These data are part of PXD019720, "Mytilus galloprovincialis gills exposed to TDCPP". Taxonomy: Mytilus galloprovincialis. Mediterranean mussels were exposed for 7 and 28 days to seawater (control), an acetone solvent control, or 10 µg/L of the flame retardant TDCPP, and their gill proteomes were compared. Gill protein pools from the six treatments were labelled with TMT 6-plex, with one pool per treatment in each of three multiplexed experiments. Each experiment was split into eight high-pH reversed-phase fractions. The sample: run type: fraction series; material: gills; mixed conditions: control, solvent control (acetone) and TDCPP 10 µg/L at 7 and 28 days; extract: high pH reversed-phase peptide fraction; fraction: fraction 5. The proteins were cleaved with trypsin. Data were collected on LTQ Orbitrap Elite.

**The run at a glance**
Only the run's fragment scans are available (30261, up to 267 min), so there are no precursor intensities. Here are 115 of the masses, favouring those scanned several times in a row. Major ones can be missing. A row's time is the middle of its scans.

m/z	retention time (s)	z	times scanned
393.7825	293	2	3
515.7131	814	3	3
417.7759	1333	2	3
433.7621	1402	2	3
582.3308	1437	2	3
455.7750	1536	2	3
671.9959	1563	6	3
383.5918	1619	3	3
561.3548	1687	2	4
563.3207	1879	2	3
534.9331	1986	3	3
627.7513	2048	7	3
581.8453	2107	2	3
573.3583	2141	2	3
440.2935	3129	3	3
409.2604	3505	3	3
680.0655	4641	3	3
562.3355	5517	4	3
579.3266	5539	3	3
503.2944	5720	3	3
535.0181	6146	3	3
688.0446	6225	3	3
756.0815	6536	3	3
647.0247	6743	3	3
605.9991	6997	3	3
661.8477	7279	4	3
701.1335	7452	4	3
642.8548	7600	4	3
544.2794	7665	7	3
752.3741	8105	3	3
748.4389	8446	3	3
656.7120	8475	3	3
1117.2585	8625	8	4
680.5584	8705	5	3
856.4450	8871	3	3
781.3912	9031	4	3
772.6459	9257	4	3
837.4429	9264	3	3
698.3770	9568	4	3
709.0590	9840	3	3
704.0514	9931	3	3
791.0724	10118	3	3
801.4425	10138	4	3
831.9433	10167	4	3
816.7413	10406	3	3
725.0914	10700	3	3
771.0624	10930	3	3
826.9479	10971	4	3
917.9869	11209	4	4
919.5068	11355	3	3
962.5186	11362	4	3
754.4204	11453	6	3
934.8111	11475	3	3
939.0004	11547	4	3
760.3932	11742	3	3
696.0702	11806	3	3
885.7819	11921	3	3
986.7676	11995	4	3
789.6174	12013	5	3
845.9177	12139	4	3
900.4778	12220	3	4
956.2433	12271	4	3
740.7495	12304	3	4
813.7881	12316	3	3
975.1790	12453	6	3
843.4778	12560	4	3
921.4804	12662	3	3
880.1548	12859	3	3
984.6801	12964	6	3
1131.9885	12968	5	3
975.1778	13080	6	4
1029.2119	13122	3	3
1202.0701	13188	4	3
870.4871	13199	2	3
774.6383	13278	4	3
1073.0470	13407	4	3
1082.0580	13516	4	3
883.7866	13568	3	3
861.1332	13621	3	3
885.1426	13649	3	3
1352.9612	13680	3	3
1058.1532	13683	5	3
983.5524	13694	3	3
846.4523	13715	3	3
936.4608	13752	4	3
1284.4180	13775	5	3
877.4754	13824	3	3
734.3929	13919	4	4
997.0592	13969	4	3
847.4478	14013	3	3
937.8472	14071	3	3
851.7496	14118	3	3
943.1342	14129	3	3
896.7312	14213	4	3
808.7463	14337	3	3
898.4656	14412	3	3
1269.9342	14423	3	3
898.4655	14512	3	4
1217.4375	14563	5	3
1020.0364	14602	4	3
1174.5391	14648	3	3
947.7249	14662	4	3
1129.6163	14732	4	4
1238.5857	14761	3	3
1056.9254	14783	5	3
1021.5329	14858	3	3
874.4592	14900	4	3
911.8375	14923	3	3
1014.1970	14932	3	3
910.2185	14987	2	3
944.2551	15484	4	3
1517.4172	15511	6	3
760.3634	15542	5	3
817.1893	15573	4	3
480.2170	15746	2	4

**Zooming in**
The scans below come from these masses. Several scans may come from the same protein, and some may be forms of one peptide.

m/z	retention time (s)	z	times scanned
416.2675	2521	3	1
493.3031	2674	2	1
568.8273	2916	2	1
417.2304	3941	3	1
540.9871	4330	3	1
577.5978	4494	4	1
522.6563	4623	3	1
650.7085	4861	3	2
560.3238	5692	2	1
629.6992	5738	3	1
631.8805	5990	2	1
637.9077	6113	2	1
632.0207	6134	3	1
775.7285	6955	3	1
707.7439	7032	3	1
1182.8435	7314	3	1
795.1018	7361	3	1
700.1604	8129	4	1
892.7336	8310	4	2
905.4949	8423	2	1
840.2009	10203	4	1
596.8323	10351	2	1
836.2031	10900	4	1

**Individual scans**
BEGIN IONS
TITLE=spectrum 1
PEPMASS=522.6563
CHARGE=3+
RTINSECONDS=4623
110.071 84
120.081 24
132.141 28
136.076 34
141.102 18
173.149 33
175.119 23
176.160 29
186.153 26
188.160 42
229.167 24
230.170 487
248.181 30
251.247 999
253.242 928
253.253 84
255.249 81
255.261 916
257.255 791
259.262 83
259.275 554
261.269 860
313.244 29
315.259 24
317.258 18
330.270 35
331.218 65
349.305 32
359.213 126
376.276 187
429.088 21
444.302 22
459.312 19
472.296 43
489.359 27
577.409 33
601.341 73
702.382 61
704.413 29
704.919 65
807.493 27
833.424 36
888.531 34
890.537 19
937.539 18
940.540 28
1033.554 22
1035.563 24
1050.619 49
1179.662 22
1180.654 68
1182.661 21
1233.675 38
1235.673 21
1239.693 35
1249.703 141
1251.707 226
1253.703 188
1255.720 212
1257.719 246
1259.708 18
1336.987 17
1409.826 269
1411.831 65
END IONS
Peptide call: (+229.16)-EIETMK(+229.16)K(+229.16)
Certainty: leaning
From: Uncharacterized protein (AM593_00499, A0A3L5TUF8), if the peptide is right
Peak annotations: 230.170 (tag ion); 376.276 (y1); 359.213 (b1); 601.341 (b3); 331.218 (a1); 702.382 (b4); 472.296 (b2); 833.424 (b5); 444.302 (a2)

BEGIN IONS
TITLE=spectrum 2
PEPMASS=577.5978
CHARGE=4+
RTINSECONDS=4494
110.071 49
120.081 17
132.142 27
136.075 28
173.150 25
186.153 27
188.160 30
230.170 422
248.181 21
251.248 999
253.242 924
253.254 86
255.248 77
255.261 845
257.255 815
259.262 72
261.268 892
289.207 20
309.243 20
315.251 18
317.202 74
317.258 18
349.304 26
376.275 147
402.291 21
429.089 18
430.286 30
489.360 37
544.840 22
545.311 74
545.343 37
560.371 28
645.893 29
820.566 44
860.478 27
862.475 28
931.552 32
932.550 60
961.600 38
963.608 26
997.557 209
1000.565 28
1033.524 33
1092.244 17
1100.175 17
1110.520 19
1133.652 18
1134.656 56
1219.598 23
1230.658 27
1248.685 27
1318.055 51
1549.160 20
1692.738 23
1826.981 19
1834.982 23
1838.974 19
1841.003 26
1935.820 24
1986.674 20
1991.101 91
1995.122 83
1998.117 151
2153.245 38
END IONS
Peptide call: (+229.16)-SIDK(+229.16)DGDGQISK(+229.16)K(+229.16)
Certainty: fairly confident
From: Sulfhydryl light chain (MGAL_10B003648, A0A8B6FBT9)
Peak annotations: 230.170 (tag ion); 376.275 (y1); 545.311 (b3); 317.202 (b1); 820.566 (y3); 430.286 (b2); 645.893 (y8++); 1000.565 (b5-NH3); 402.291 (a2); 289.207 (a1)

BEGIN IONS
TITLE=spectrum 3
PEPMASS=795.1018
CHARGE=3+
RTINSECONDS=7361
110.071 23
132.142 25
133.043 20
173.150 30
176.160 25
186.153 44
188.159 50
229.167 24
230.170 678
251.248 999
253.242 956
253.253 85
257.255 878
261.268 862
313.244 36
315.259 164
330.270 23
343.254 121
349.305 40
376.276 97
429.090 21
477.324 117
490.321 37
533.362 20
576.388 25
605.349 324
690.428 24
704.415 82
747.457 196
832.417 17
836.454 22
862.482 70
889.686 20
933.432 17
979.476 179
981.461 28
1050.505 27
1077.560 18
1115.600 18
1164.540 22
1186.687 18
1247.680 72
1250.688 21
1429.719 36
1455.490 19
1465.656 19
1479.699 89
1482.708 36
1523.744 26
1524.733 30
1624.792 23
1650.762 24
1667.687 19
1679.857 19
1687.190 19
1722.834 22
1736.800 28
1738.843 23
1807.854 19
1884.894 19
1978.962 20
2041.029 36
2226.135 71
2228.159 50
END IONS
Peptide call: (+229.16)-IFDVC(+57.02)DANK(+229.16)DGNVTK(+229.16)
Certainty: confident
From: Sulfhydryl light chain (MGAL_10B003648, A0A8B6FBT9)
Peak annotations: 230.170 (tag ion); 605.349 (b3); 747.457 (y5); 979.476 (b6); 315.259 (a1); 343.254 (b1); 477.324 (y2); 376.276 (y1); 704.415 (b4); 862.482 (y6); 490.321 (b2); 2041.029 (y14); 1050.505 (b7); 576.388 (y3); 690.428 (y4); 1164.540 (b8); 133.043 (imm C(cam)); 1679.857 (y11)

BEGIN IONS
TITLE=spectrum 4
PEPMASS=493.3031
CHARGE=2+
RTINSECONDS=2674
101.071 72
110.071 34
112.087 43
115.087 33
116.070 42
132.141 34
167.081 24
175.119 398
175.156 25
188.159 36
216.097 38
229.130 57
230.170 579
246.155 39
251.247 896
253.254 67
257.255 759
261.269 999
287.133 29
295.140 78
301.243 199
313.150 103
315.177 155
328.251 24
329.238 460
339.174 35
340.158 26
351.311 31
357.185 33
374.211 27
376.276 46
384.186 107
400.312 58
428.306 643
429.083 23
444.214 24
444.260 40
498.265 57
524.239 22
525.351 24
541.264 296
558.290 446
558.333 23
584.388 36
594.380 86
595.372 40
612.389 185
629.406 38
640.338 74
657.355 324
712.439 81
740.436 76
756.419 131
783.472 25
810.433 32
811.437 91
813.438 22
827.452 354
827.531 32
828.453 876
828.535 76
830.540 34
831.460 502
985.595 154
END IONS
Peptide call: (+229.16)-VVPSQAR
Certainty: confident
From: Plasminogen activator inhibitor 1 RNA-binding protein (MGAL_10B089879, A0A8B6ER32)
Peak annotations: 428.306 (b2); 230.170 (tag ion); 329.238 (b1); 558.290 (y5); 175.119 (y1); 657.355 (y6); 541.264 (y5-NH3); 301.243 (a1); 612.389 (b4); 985.595 (prec); 384.186 (int(PSQA)); 313.150 (int(PSQ)); 594.380 (b4-H2O); 295.140 (int(PSQ-H2O)); 740.436 (b5); 640.338 (y6-NH3); 101.071 (imm Q); 400.312 (a2); 229.130 (y2-NH3); 112.087 (imm R-NH3); 246.155 (y2); 357.185 (y3-NH3); 287.133 (int(SQA)); 374.211 (y3); 444.214 (y4-NH3); 525.351 (b3)

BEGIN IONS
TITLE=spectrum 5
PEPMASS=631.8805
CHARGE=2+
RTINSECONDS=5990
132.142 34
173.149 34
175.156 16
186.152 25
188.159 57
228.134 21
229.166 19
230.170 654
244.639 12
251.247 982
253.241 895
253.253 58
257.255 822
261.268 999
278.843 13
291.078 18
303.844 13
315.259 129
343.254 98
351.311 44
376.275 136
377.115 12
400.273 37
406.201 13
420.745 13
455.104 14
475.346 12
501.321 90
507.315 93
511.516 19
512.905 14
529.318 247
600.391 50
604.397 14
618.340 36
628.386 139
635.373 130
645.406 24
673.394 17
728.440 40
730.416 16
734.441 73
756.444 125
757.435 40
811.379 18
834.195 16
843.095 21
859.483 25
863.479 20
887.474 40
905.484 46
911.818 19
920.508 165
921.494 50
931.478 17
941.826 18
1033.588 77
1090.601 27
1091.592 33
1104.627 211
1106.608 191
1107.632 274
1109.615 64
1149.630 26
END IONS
Peptide call: (+229.16)-IGEVQMK(+229.16)
Certainty: confident
From: Anaphase-promoting complex subunit 4-like WD40 domain-containing protein (MGAL_10B028271, A0A8B6BXY5)
Peak annotations: 230.170 (tag ion); 529.318 (b3); 920.508 (y6); 628.386 (b4); 376.275 (y1); 635.373 (y3); 315.259 (a1); 756.444 (b5); 343.254 (b1); 507.315 (y2); 501.321 (a3); 734.441 (y4); 600.391 (a4); 400.273 (b2); 863.479 (y5)

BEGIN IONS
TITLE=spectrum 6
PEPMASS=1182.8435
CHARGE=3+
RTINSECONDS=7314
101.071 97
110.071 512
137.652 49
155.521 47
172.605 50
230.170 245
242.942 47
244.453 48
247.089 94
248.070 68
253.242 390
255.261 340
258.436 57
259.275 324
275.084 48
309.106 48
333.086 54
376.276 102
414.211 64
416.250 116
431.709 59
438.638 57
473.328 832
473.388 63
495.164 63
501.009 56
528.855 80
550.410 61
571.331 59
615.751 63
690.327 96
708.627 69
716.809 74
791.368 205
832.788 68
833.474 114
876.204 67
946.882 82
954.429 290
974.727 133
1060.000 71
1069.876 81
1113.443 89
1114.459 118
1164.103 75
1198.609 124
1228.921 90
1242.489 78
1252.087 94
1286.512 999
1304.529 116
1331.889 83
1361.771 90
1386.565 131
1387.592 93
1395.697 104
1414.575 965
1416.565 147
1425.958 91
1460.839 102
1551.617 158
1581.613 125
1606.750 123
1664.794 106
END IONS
Peptide call: (+229.16)-WC(+57.02)NTYC(+57.02)GDQHAAC(+57.02)SPDLC(+57.02)QC(+57.02)SC(+57.02)IPK(+229.16)
Certainty: confident
From: a variant or close relative of Chitin-binding type-4 domain-containing protein (MGAL_10B015000, A0A8B6E4C4)
Peak annotations: 1286.512 (b8); 1414.575 (b9); 473.328 (y2); 110.071 (imm H); 954.429 (b5); 230.170 (tag ion); 791.368 (b4); 1551.617 (b10); 1606.750 (y11); 1114.459 (b6); 416.250 (b1); 833.474 (y5); 376.276 (y1); 101.071 (imm Q); 690.327 (b3); 248.070 (int(C(+57.02)S)); 333.086 (int(C(+57.02)GD))

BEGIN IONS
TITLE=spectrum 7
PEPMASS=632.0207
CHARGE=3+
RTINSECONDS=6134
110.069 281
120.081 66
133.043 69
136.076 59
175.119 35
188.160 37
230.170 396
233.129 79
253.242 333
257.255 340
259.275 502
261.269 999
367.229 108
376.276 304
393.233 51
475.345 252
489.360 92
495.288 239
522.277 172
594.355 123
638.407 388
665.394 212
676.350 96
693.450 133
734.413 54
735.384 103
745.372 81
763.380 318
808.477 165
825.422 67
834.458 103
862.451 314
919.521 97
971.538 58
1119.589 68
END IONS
Peptide call: (+229.16)-YEPGSVIGSHYVK(+229.16)
Certainty: confident
From: Chitin-binding type-4 domain-containing protein (MGAL_10B015000, A0A8B6E4C4)
Peak annotations: 230.170 (tag ion); 638.407 (y3); 763.380 (b5); 862.451 (b6); 376.276 (y1); 110.069 (imm H); 475.345 (y2); 522.277 (b2); 735.384 (a5); 834.458 (a6); 919.521 (y6); 676.350 (b4); 745.372 (b5-H2O); 1119.589 (b9); 136.076 (imm Y); 393.233 (b1)

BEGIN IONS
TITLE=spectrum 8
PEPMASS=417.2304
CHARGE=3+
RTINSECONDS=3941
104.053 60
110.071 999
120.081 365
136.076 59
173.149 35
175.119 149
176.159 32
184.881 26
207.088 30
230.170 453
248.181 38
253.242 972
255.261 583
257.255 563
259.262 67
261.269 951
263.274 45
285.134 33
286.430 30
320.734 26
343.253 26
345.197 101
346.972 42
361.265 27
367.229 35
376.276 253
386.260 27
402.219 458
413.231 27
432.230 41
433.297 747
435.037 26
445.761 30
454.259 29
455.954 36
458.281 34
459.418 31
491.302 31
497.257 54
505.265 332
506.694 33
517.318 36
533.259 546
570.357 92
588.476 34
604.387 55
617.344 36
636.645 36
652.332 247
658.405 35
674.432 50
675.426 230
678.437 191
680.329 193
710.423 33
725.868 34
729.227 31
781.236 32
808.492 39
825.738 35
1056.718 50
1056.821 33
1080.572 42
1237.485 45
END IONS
Peptide call: (+229.16)-DGMFHGK(+229.16)
Certainty: confident
From: MORN repeat-containing protein 5 (MGAL_10B077355, A0A8B6CAQ2)
Peak annotations: 110.071 (imm H); 433.297 (y2); 533.259 (b3); 402.219 (b2); 230.170 (tag ion); 120.081 (imm F); 505.265 (a3); 376.276 (y1); 652.332 (a4); 680.329 (b4); 345.197 (b1); 570.357 (y3); 104.053 (imm M); 285.134 (int(FH))

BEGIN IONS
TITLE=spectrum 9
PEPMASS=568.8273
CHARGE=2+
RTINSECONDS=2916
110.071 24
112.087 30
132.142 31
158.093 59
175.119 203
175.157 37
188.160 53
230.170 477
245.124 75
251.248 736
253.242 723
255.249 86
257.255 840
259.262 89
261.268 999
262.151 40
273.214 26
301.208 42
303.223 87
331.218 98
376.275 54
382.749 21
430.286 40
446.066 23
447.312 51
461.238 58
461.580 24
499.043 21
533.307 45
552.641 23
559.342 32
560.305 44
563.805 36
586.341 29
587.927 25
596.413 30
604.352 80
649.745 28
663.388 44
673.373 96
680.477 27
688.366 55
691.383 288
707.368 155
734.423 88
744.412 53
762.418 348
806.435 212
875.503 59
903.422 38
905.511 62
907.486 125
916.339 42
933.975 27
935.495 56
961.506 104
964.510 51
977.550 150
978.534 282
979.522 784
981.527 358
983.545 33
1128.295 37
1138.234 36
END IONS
Peptide call: (+229.16)-TVSSSAISR
Certainty: confident
From: FYVE-type domain-containing protein (MGAL_10B092344, A0A8B6BXM3)
Peak annotations: 230.170 (tag ion); 762.418 (b6); 691.383 (b5); 806.435 (y8); 175.119 (y1); 707.368 (y7); 331.218 (b1); 673.373 (b5-H2O); 734.423 (a6); 303.223 (a1); 604.352 (b4); 245.124 (y2-NH3); 875.503 (b7); 158.093 (y1-NH3); 744.412 (b6-H2O); 533.307 (y5); 663.388 (a5); 430.286 (b2); 262.151 (y2); 112.087 (imm R-NH3); 586.341 (b4-H2O)

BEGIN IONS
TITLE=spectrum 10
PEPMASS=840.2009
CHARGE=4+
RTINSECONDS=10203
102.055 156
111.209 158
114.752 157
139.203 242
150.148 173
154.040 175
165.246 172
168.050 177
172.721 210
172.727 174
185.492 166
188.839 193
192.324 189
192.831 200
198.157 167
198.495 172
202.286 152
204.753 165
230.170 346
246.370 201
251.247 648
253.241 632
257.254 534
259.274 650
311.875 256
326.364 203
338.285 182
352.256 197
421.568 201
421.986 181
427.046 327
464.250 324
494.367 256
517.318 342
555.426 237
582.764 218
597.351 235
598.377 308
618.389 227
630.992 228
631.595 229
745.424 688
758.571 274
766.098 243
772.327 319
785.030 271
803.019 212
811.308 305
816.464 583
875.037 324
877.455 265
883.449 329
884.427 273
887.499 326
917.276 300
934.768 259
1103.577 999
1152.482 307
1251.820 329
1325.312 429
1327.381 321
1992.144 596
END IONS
Peptide call: (+229.16)-SISVEAATDIFM(+15.99)GLDDNK(+229.16)DDK(+229.16)ITR
Certainty: tentative
From: Sulfhydryl light chain (MGAL_10B003648, A0A8B6FBT9), if the peptide is right
Peak annotations: 1103.577 (b9); 745.424 (b5); 816.464 (b6); 230.170 (tag ion); 517.318 (b3); 887.499 (b7); 598.377 (b4-H2O); 102.055 (imm E)

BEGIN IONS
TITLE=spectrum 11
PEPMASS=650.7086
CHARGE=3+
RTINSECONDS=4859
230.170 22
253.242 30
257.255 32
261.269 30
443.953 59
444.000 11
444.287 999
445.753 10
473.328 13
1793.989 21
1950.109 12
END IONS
Peptide call: (+229.16)-SIDK(+229.16)DGDGQISK(+229.16)
Certainty: tentative
From: Sulfhydryl light chain (MGAL_10B003648, A0A8B6FBT9), if the peptide is right
Peak annotations: 230.170 (tag ion); 1950.109 (prec)

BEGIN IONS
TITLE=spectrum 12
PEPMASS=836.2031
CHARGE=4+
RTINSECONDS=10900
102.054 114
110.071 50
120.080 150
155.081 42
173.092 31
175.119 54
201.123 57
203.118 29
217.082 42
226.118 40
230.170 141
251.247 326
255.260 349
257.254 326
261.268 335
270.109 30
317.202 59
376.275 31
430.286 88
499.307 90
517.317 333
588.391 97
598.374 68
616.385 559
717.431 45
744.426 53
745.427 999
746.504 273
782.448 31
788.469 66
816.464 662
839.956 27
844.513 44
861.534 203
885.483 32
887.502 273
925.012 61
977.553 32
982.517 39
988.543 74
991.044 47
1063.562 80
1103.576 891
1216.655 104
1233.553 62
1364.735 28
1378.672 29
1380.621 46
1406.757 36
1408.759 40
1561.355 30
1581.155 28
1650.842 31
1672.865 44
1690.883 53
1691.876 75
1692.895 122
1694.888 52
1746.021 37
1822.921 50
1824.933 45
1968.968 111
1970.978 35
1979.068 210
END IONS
Peptide call: (+229.16)-SISVEAATDIFMGLDDNK(+229.16)DDK(+229.16)ITR
Certainty: confident
From: Sulfhydryl light chain (MGAL_10B003648, A0A8B6FBT9)
Peak annotations: 745.427 (b5); 1103.576 (b9); 816.464 (b6); 616.385 (b4); 517.317 (b3); 887.502 (b7); 746.504 (y4); 1979.068 (y13); 861.534 (y5); 120.080 (imm F); 230.170 (tag ion); 102.054 (imm E); 1216.655 (b10); 588.391 (a4); 499.307 (b3-H2O); 430.286 (b2); 1063.562 (y14++); 988.543 (b8); 598.374 (b4-H2O); 788.469 (a6); 317.202 (b1); 201.123 (int(IS)); 175.119 (y1); 717.431 (a5); 844.513 (y5-NH3); 217.082 (int(TD)); 155.081 (int(AT-H2O)); 173.092 (int(AT))

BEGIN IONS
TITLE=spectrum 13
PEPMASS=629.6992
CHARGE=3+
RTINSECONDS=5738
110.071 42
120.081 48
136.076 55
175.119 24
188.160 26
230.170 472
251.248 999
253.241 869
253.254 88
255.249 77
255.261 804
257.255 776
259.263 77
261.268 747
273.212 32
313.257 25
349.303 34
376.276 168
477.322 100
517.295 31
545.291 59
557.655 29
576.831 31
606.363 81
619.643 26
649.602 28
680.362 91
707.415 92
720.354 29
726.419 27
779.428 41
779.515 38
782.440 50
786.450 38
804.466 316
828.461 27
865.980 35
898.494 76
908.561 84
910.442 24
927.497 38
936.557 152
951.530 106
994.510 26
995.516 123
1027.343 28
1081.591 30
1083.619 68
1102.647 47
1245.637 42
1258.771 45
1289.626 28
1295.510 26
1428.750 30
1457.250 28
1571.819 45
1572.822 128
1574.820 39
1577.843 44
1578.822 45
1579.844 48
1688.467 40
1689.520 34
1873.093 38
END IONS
Peptide call: (+229.16)-GK(+229.16)YEFPTETK(+229.16)
Certainty: confident
From: MORN repeat-containing protein 5 (MGAL_10B077355, A0A8B6CAQ2)
Peak annotations: 230.170 (tag ion); 804.466 (y5); 376.276 (y1); 936.557 (b4); 951.530 (y6); 477.322 (y2); 707.415 (y4); 908.561 (a4); 606.363 (y3); 1083.619 (b5); 136.076 (imm Y); 120.081 (imm F); 779.515 (a3); 786.450 (y5-H2O)

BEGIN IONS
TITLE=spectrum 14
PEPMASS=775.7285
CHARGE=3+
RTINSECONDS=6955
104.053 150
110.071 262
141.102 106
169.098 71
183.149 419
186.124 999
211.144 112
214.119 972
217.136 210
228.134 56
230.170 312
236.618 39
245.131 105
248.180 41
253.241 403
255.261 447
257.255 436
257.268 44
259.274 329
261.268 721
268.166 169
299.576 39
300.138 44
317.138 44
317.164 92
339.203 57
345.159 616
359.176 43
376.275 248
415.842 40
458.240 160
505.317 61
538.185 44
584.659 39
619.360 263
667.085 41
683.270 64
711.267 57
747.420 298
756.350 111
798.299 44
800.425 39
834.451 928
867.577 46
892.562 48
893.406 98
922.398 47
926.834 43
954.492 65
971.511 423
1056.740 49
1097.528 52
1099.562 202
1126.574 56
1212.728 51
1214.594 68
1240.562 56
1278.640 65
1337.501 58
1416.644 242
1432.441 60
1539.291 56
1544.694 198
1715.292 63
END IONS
Peptide call: NVMLLPIGASDDGAHSQNEK(+229.16)
Certainty: confident
From: Cytosolic nonspecific dipeptidase (MGAL_10B057153, A0A8B6GU63)
Peak annotations: 186.124 (a2); 214.119 (b2); 834.451 (y5); 345.159 (b3); 971.511 (y6); 183.149 (int(LP-CO)); 230.170 (tag ion); 747.420 (y4); 619.360 (y3); 110.071 (imm H); 376.275 (y1); 1416.644 (y11); 217.136 (int(ML-CO)); 1099.562 (y8); 268.166 (int(PIG)); 458.240 (b4); 104.053 (imm M); 211.144 (int(LP)); 245.131 (int(ML)); 317.164 (a3); 1214.594 (y9); 954.492 (y6-NH3); 505.317 (y2); 339.203 (int(PIGA))

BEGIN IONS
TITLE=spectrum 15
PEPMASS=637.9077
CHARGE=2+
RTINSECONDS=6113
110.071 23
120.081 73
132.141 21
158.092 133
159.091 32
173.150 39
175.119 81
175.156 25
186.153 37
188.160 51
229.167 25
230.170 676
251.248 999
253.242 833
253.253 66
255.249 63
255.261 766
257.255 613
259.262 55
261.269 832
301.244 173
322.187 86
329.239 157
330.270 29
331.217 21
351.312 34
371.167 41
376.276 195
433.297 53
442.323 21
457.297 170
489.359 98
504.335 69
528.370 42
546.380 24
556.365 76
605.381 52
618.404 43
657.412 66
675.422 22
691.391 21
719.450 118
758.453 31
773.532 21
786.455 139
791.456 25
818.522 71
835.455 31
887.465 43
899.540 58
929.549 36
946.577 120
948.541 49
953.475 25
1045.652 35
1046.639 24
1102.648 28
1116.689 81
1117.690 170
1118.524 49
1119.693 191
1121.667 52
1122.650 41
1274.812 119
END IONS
Peptide call: (+229.16)-VQVTELK(+229.16)
Certainty: fairly confident
From: Sulfhydryl light chain (MGAL_10B031769, A0A8B6CFE5)
Peak annotations: 230.170 (tag ion); 376.276 (y1); 301.244 (a1); 457.297 (b2); 329.239 (b1); 786.455 (b5); 946.577 (y6); 1274.812 (prec); 719.450 (y4); 489.359 (y2); 556.365 (b3); 818.522 (y5); 657.412 (b4); 899.540 (b6); 618.404 (y3); 528.370 (a3); 929.549 (y6-NH3)

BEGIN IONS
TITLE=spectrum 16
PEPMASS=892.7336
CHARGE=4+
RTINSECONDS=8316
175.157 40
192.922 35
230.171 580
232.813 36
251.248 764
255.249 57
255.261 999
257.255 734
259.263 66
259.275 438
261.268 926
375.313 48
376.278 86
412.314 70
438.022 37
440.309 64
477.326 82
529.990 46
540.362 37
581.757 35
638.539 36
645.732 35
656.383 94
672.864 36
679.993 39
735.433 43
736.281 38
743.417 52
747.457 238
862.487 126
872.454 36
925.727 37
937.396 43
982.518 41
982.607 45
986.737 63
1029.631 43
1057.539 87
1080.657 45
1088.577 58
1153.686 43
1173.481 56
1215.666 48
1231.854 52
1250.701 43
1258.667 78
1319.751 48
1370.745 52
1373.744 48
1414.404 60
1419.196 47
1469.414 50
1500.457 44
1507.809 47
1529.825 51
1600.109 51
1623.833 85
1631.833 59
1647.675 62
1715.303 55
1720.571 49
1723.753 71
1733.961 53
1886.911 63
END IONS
Compared with scan 3, the neutral mass is about 1184.62 Da heavier. Shared peaks include that scan's y1, y2, y5 and y6.
Peptide call: (+229.16)-PISESEANK(+229.16)IFDVC(+57.02)DANK(+229.16)DGNVTK(+229.16)
Certainty: fairly confident
From: Sulfhydryl light chain (MGAL_10B003648, A0A8B6FBT9)
Peak annotations: 230.171 (tag ion); 747.457 (y5); 862.487 (y6); 656.383 (b4); 1057.539 (b8); 376.278 (y1); 477.326 (y2); 412.314 (a2); 440.309 (b2); 743.417 (b5); 872.454 (b6)

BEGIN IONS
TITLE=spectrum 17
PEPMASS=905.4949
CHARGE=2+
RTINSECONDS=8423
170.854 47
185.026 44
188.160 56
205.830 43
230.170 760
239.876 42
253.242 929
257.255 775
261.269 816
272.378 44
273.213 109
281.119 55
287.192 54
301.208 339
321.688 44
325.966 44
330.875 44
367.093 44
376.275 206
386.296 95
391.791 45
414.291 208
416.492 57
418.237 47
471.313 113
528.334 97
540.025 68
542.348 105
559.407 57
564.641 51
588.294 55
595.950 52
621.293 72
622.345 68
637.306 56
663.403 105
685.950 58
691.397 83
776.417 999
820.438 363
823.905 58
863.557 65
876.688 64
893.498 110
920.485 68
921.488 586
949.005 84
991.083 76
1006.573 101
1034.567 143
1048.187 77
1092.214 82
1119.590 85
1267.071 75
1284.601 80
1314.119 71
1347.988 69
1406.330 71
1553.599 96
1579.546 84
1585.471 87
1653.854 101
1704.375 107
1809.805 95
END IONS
Peptide call: (+229.16)-AIGGYETIPGMDK(+229.16)
Certainty: confident
From: Chitin-binding type-4 domain-containing protein (MGAL_10B015000, A0A8B6E4C4)
Peak annotations: 776.417 (y5); 230.170 (tag ion); 921.488 (b7); 820.438 (b6); 301.208 (b1); 414.291 (b2); 376.275 (y1); 1034.567 (b8); 471.313 (b3); 893.498 (a7); 273.213 (a1); 663.403 (a5); 1006.573 (a8); 528.334 (b4); 386.296 (a2); 1119.590 (y8); 691.397 (b5); 622.345 (y3)

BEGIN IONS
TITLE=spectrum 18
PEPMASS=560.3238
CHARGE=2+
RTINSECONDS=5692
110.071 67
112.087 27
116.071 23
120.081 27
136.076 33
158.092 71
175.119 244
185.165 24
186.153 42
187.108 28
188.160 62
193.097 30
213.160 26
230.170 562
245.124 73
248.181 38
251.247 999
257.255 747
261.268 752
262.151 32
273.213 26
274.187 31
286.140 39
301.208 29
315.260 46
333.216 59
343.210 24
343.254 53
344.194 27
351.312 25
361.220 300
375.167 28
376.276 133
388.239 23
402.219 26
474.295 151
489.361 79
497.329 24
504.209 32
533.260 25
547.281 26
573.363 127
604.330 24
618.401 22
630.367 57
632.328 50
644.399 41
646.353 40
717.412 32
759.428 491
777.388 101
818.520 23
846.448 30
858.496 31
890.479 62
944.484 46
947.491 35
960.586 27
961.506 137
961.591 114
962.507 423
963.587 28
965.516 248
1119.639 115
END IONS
Peptide call: (+229.16)-IMVADVSR
Certainty: tentative
Close rivals: (+229.16)-MIVADVSR [doubtful]
These differ by one swap of neighbours.
Peak annotations, assuming the first: 230.170 (tag ion); 759.428 (b5); 361.220 (y3); 175.119 (y1); 474.295 (b2); 573.363 (b3); 1119.639 (prec); 777.388 (y7); 245.124 (y2-NH3); 158.092 (y1-NH3); 343.254 (b1); 315.260 (a1); 644.399 (b4); 646.353 (y6); 286.140 (int(VAD)); 262.151 (y2); 858.496 (b6); 112.087 (imm R-NH3); 344.194 (y3-NH3); 547.281 (y5); 343.210 (y3-H2O)

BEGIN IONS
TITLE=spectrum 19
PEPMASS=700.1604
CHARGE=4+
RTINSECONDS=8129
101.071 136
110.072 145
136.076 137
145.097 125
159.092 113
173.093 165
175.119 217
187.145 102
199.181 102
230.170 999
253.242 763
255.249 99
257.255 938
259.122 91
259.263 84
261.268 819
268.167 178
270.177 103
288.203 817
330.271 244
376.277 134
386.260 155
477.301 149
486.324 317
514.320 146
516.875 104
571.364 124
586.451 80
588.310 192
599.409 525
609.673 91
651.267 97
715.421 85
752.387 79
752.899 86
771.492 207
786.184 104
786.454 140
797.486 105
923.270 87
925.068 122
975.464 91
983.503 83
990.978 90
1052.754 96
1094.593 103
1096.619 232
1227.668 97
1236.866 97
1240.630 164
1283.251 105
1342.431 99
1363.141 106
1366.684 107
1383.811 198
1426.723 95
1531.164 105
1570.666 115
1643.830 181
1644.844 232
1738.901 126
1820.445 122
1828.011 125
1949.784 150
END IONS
Peptide call: ATLQK(+229.16)ILSSNEPLLK(+229.16)DNADLR
Certainty: fairly confident
From: Fumarylacetoacetase (MGAL_10B012253, A0A8B6HBA9)
Peak annotations: 230.170 (tag ion); 288.203 (y2); 175.119 (y1); 771.492 (b5); 1383.811 (y10); 588.310 (y5); 268.167 (b3-H2O); 173.093 (b2); 101.071 (imm Q); 145.097 (a2)

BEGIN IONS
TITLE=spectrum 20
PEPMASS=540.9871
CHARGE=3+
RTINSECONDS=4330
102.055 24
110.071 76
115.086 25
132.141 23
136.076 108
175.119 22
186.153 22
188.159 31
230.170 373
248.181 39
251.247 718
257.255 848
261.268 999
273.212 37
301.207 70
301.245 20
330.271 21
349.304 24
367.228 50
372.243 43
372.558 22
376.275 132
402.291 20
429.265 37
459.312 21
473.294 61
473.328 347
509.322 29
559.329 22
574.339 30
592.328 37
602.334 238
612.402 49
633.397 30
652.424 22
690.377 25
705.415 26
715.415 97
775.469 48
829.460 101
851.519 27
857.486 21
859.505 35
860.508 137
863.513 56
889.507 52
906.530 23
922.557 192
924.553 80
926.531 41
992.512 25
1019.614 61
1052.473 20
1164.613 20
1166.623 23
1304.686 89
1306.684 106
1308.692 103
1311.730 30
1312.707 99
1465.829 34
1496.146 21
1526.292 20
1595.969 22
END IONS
Peptide call: (+229.16)-AATEINYRPK(+229.16)
Certainty: confident
From: Caspase family p20 domain-containing protein (MGAL_10B031483, A0A8B6CGE4)
Peak annotations: 230.170 (tag ion); 473.328 (y2); 602.334 (b4); 376.275 (y1); 136.076 (imm Y); 829.460 (b6); 715.415 (b5); 301.207 (b1); 473.294 (b3); 1019.614 (y6); 889.507 (y5-NH3); 612.402 (y3-NH3); 775.469 (y4-NH3); 372.243 (b2); 273.212 (a1); 574.339 (a4); 992.512 (b7); 102.055 (imm E); 906.530 (y5)

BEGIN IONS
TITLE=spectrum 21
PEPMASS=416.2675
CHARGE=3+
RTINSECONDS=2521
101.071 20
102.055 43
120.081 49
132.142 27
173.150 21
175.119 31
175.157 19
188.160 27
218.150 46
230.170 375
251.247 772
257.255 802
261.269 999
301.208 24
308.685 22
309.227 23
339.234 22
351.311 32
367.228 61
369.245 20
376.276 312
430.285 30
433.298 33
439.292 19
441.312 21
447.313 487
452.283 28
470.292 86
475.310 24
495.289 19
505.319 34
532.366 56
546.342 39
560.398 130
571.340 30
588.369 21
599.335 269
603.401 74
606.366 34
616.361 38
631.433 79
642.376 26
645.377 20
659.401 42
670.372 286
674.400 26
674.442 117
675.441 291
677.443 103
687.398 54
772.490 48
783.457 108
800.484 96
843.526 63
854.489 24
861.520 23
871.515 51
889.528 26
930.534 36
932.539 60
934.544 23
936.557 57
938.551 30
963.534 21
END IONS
Peptide call: (+229.16)-RTEALAK(+229.16)
Certainty: confident
From: Plasminogen activator inhibitor 1 RNA-binding protein (MGAL_10B089879, A0A8B6ER32)
Peak annotations: 447.313 (y2); 230.170 (tag ion); 376.276 (y1); 670.372 (b4-NH3); 599.335 (b3-NH3); 560.398 (y3); 783.457 (b5-NH3); 800.484 (b5); 470.292 (b2-NH3); 631.433 (y4); 843.526 (a6); 687.398 (b4); 871.515 (b6); 772.490 (a5); 102.055 (imm E); 659.401 (a4); 616.361 (b3); 430.285 (y2-NH3); 854.489 (b6-NH3); 861.520 (y6); 308.685 (b3++); 588.369 (a3)

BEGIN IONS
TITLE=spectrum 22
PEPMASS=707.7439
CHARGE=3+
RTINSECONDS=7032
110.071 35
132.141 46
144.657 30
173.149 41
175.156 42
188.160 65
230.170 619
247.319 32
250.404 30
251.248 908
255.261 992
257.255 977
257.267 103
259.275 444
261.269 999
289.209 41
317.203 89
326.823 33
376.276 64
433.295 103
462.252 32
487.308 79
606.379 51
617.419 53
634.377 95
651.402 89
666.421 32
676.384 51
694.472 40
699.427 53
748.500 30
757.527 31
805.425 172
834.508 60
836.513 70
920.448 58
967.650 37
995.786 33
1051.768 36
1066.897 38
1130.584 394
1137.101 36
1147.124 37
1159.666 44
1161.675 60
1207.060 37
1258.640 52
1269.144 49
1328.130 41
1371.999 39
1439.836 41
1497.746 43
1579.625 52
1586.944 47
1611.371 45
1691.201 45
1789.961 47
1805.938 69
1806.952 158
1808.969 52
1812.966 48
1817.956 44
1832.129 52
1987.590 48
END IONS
Peptide call: (+229.16)-SLGFK(+229.16)PLDENEGK(+229.16)
Certainty: fairly confident
From: Caspase family p20 domain-containing protein (MGAL_10B031483, A0A8B6CGE4)
Peak annotations: 230.170 (tag ion); 1130.584 (y8); 805.425 (y5); 433.295 (y2); 634.377 (b4); 317.203 (b1); 487.308 (b3); 376.276 (y1); 920.448 (y6); 606.379 (a4); 676.384 (y4); 289.209 (a1)

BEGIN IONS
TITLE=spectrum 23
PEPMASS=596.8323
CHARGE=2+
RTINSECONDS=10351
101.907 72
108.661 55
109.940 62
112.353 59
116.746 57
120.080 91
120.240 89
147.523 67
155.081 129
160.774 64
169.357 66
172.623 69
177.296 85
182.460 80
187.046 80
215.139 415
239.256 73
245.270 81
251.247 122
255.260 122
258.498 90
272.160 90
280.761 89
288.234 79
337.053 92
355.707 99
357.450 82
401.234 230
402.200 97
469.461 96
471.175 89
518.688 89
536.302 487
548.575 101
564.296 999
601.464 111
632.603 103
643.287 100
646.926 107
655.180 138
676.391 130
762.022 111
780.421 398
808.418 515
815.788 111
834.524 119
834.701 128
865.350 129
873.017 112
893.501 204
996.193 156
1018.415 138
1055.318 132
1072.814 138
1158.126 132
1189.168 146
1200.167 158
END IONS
Peptide call: (+229.16)-GNYPFIGPV
Certainty: confident
From: Tyrosine-protein kinase (MGAL_10B061518, A0A8B6GTZ4)
Peak annotations: 564.296 (b3); 808.418 (b5); 536.302 (a3); 215.139 (y2); 780.421 (a5); 401.234 (b2); 120.080 (imm F); 272.160 (y3)

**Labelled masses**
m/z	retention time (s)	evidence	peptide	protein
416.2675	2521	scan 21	(+229.16)-RTEALAK(+229.16)	Plasminogen activator inhibitor 1 RNA-binding protein (A0A8B6ER32)
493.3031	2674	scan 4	(+229.16)-VVPSQAR	Plasminogen activator inhibitor 1 RNA-binding protein (A0A8B6ER32)
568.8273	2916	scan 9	(+229.16)-TVSSSAISR	FYVE-type domain-containing protein (A0A8B6BXM3)
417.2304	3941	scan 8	(+229.16)-DGMFHGK(+229.16)	MORN repeat-containing protein 5 (A0A8B6CAQ2)
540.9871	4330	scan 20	(+229.16)-AATEINYRPK(+229.16)	Caspase family p20 domain-containing protein (A0A8B6CGE4)
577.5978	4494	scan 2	(+229.16)-SIDK(+229.16)DGDGQISK(+229.16)K(+229.16)	Sulfhydryl light chain (A0A8B6FBT9)
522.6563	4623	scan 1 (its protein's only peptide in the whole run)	(+229.16)-EIETMK(+229.16)K(+229.16) (uncertain)	Uncharacterized protein (A0A3L5TUF8), if the peptide is right (rests on one peptide)
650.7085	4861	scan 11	(+229.16)-SIDK(+229.16)DGDGQISK(+229.16) (uncertain)	Sulfhydryl light chain (A0A8B6FBT9), if the peptide is right
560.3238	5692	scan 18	(+229.16)-IMVADVSR (uncertain)	-
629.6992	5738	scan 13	(+229.16)-GK(+229.16)YEFPTETK(+229.16)	MORN repeat-containing protein 5 (A0A8B6CAQ2)
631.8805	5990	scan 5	(+229.16)-IGEVQMK(+229.16)	Anaphase-promoting complex subunit 4-like WD40 domain-containing protein (A0A8B6BXY5)
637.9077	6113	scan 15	(+229.16)-VQVTELK(+229.16)	Sulfhydryl light chain (A0A8B6CFE5)
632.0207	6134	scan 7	(+229.16)-YEPGSVIGSHYVK(+229.16)	Chitin-binding type-4 domain-containing protein (A0A8B6E4C4)
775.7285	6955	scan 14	NVMLLPIGASDDGAHSQNEK(+229.16)	Cytosolic nonspecific dipeptidase (A0A8B6GU63)
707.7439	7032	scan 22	(+229.16)-SLGFK(+229.16)PLDENEGK(+229.16)	Caspase family p20 domain-containing protein (A0A8B6CGE4)
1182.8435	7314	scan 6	(+229.16)-WC(+57.02)NTYC(+57.02)GDQHAAC(+57.02)SPDLC(+57.02)QC(+57.02)SC(+57.02)IPK(+229.16)	a variant or close relative of Chitin-binding type-4 domain-containing protein (A0A8B6E4C4)
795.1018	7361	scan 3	(+229.16)-IFDVC(+57.02)DANK(+229.16)DGNVTK(+229.16)	Sulfhydryl light chain (A0A8B6FBT9)
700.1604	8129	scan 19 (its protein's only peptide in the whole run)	ATLQK(+229.16)ILSSNEPLLK(+229.16)DNADLR	Fumarylacetoacetase (A0A8B6HBA9) (rests on one peptide)
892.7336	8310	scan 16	(+229.16)-PISESEANK(+229.16)IFDVC(+57.02)DANK(+229.16)DGNVTK(+229.16)	Sulfhydryl light chain (A0A8B6FBT9)
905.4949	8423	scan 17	(+229.16)-AIGGYETIPGMDK(+229.16)	Chitin-binding type-4 domain-containing protein (A0A8B6E4C4)
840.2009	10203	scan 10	(+229.16)-SISVEAATDIFM(+15.99)GLDDNK(+229.16)DDK(+229.16)ITR (uncertain)	Sulfhydryl light chain (A0A8B6FBT9), if the peptide is right
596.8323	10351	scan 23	(+229.16)-GNYPFIGPV	Tyrosine-protein kinase (A0A8B6GTZ4)
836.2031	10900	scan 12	(+229.16)-SISVEAATDIFMGLDDNK(+229.16)DDK(+229.16)ITR	Sulfhydryl light chain (A0A8B6FBT9)

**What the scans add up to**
- Scans 2, 3, 12 and 16: 4 peptides of Sulfhydryl light chain (MGAL_10B003648, A0A8B6FBT9). These scans cover residues 2-25, 39-62 and 119-131 of its 137 residues. Scans 10 and 11 may belong here too.
- Scans 4 and 21: 2 peptides of Plasminogen activator inhibitor 1 RNA-binding protein (MGAL_10B089879, A0A8B6ER32). These scans cover residues 35-41 and 78-84 of its 232 residues.
- Scans 6, 7 and 17: 3 peptides of Chitin-binding type-4 domain-containing protein (MGAL_10B015000, A0A8B6E4C4) or of its close relatives.
- Scans 8 and 13: 2 peptides of MORN repeat-containing protein 5 (MGAL_10B077355, A0A8B6CAQ2). These scans cover residues 50-59 and 66-72 of its 206 residues.
- Scans 20 and 22: 2 peptides of Caspase family p20 domain-containing protein (MGAL_10B031483, A0A8B6CGE4). These scans cover residues 159-171 and 189-198 of its 337 residues.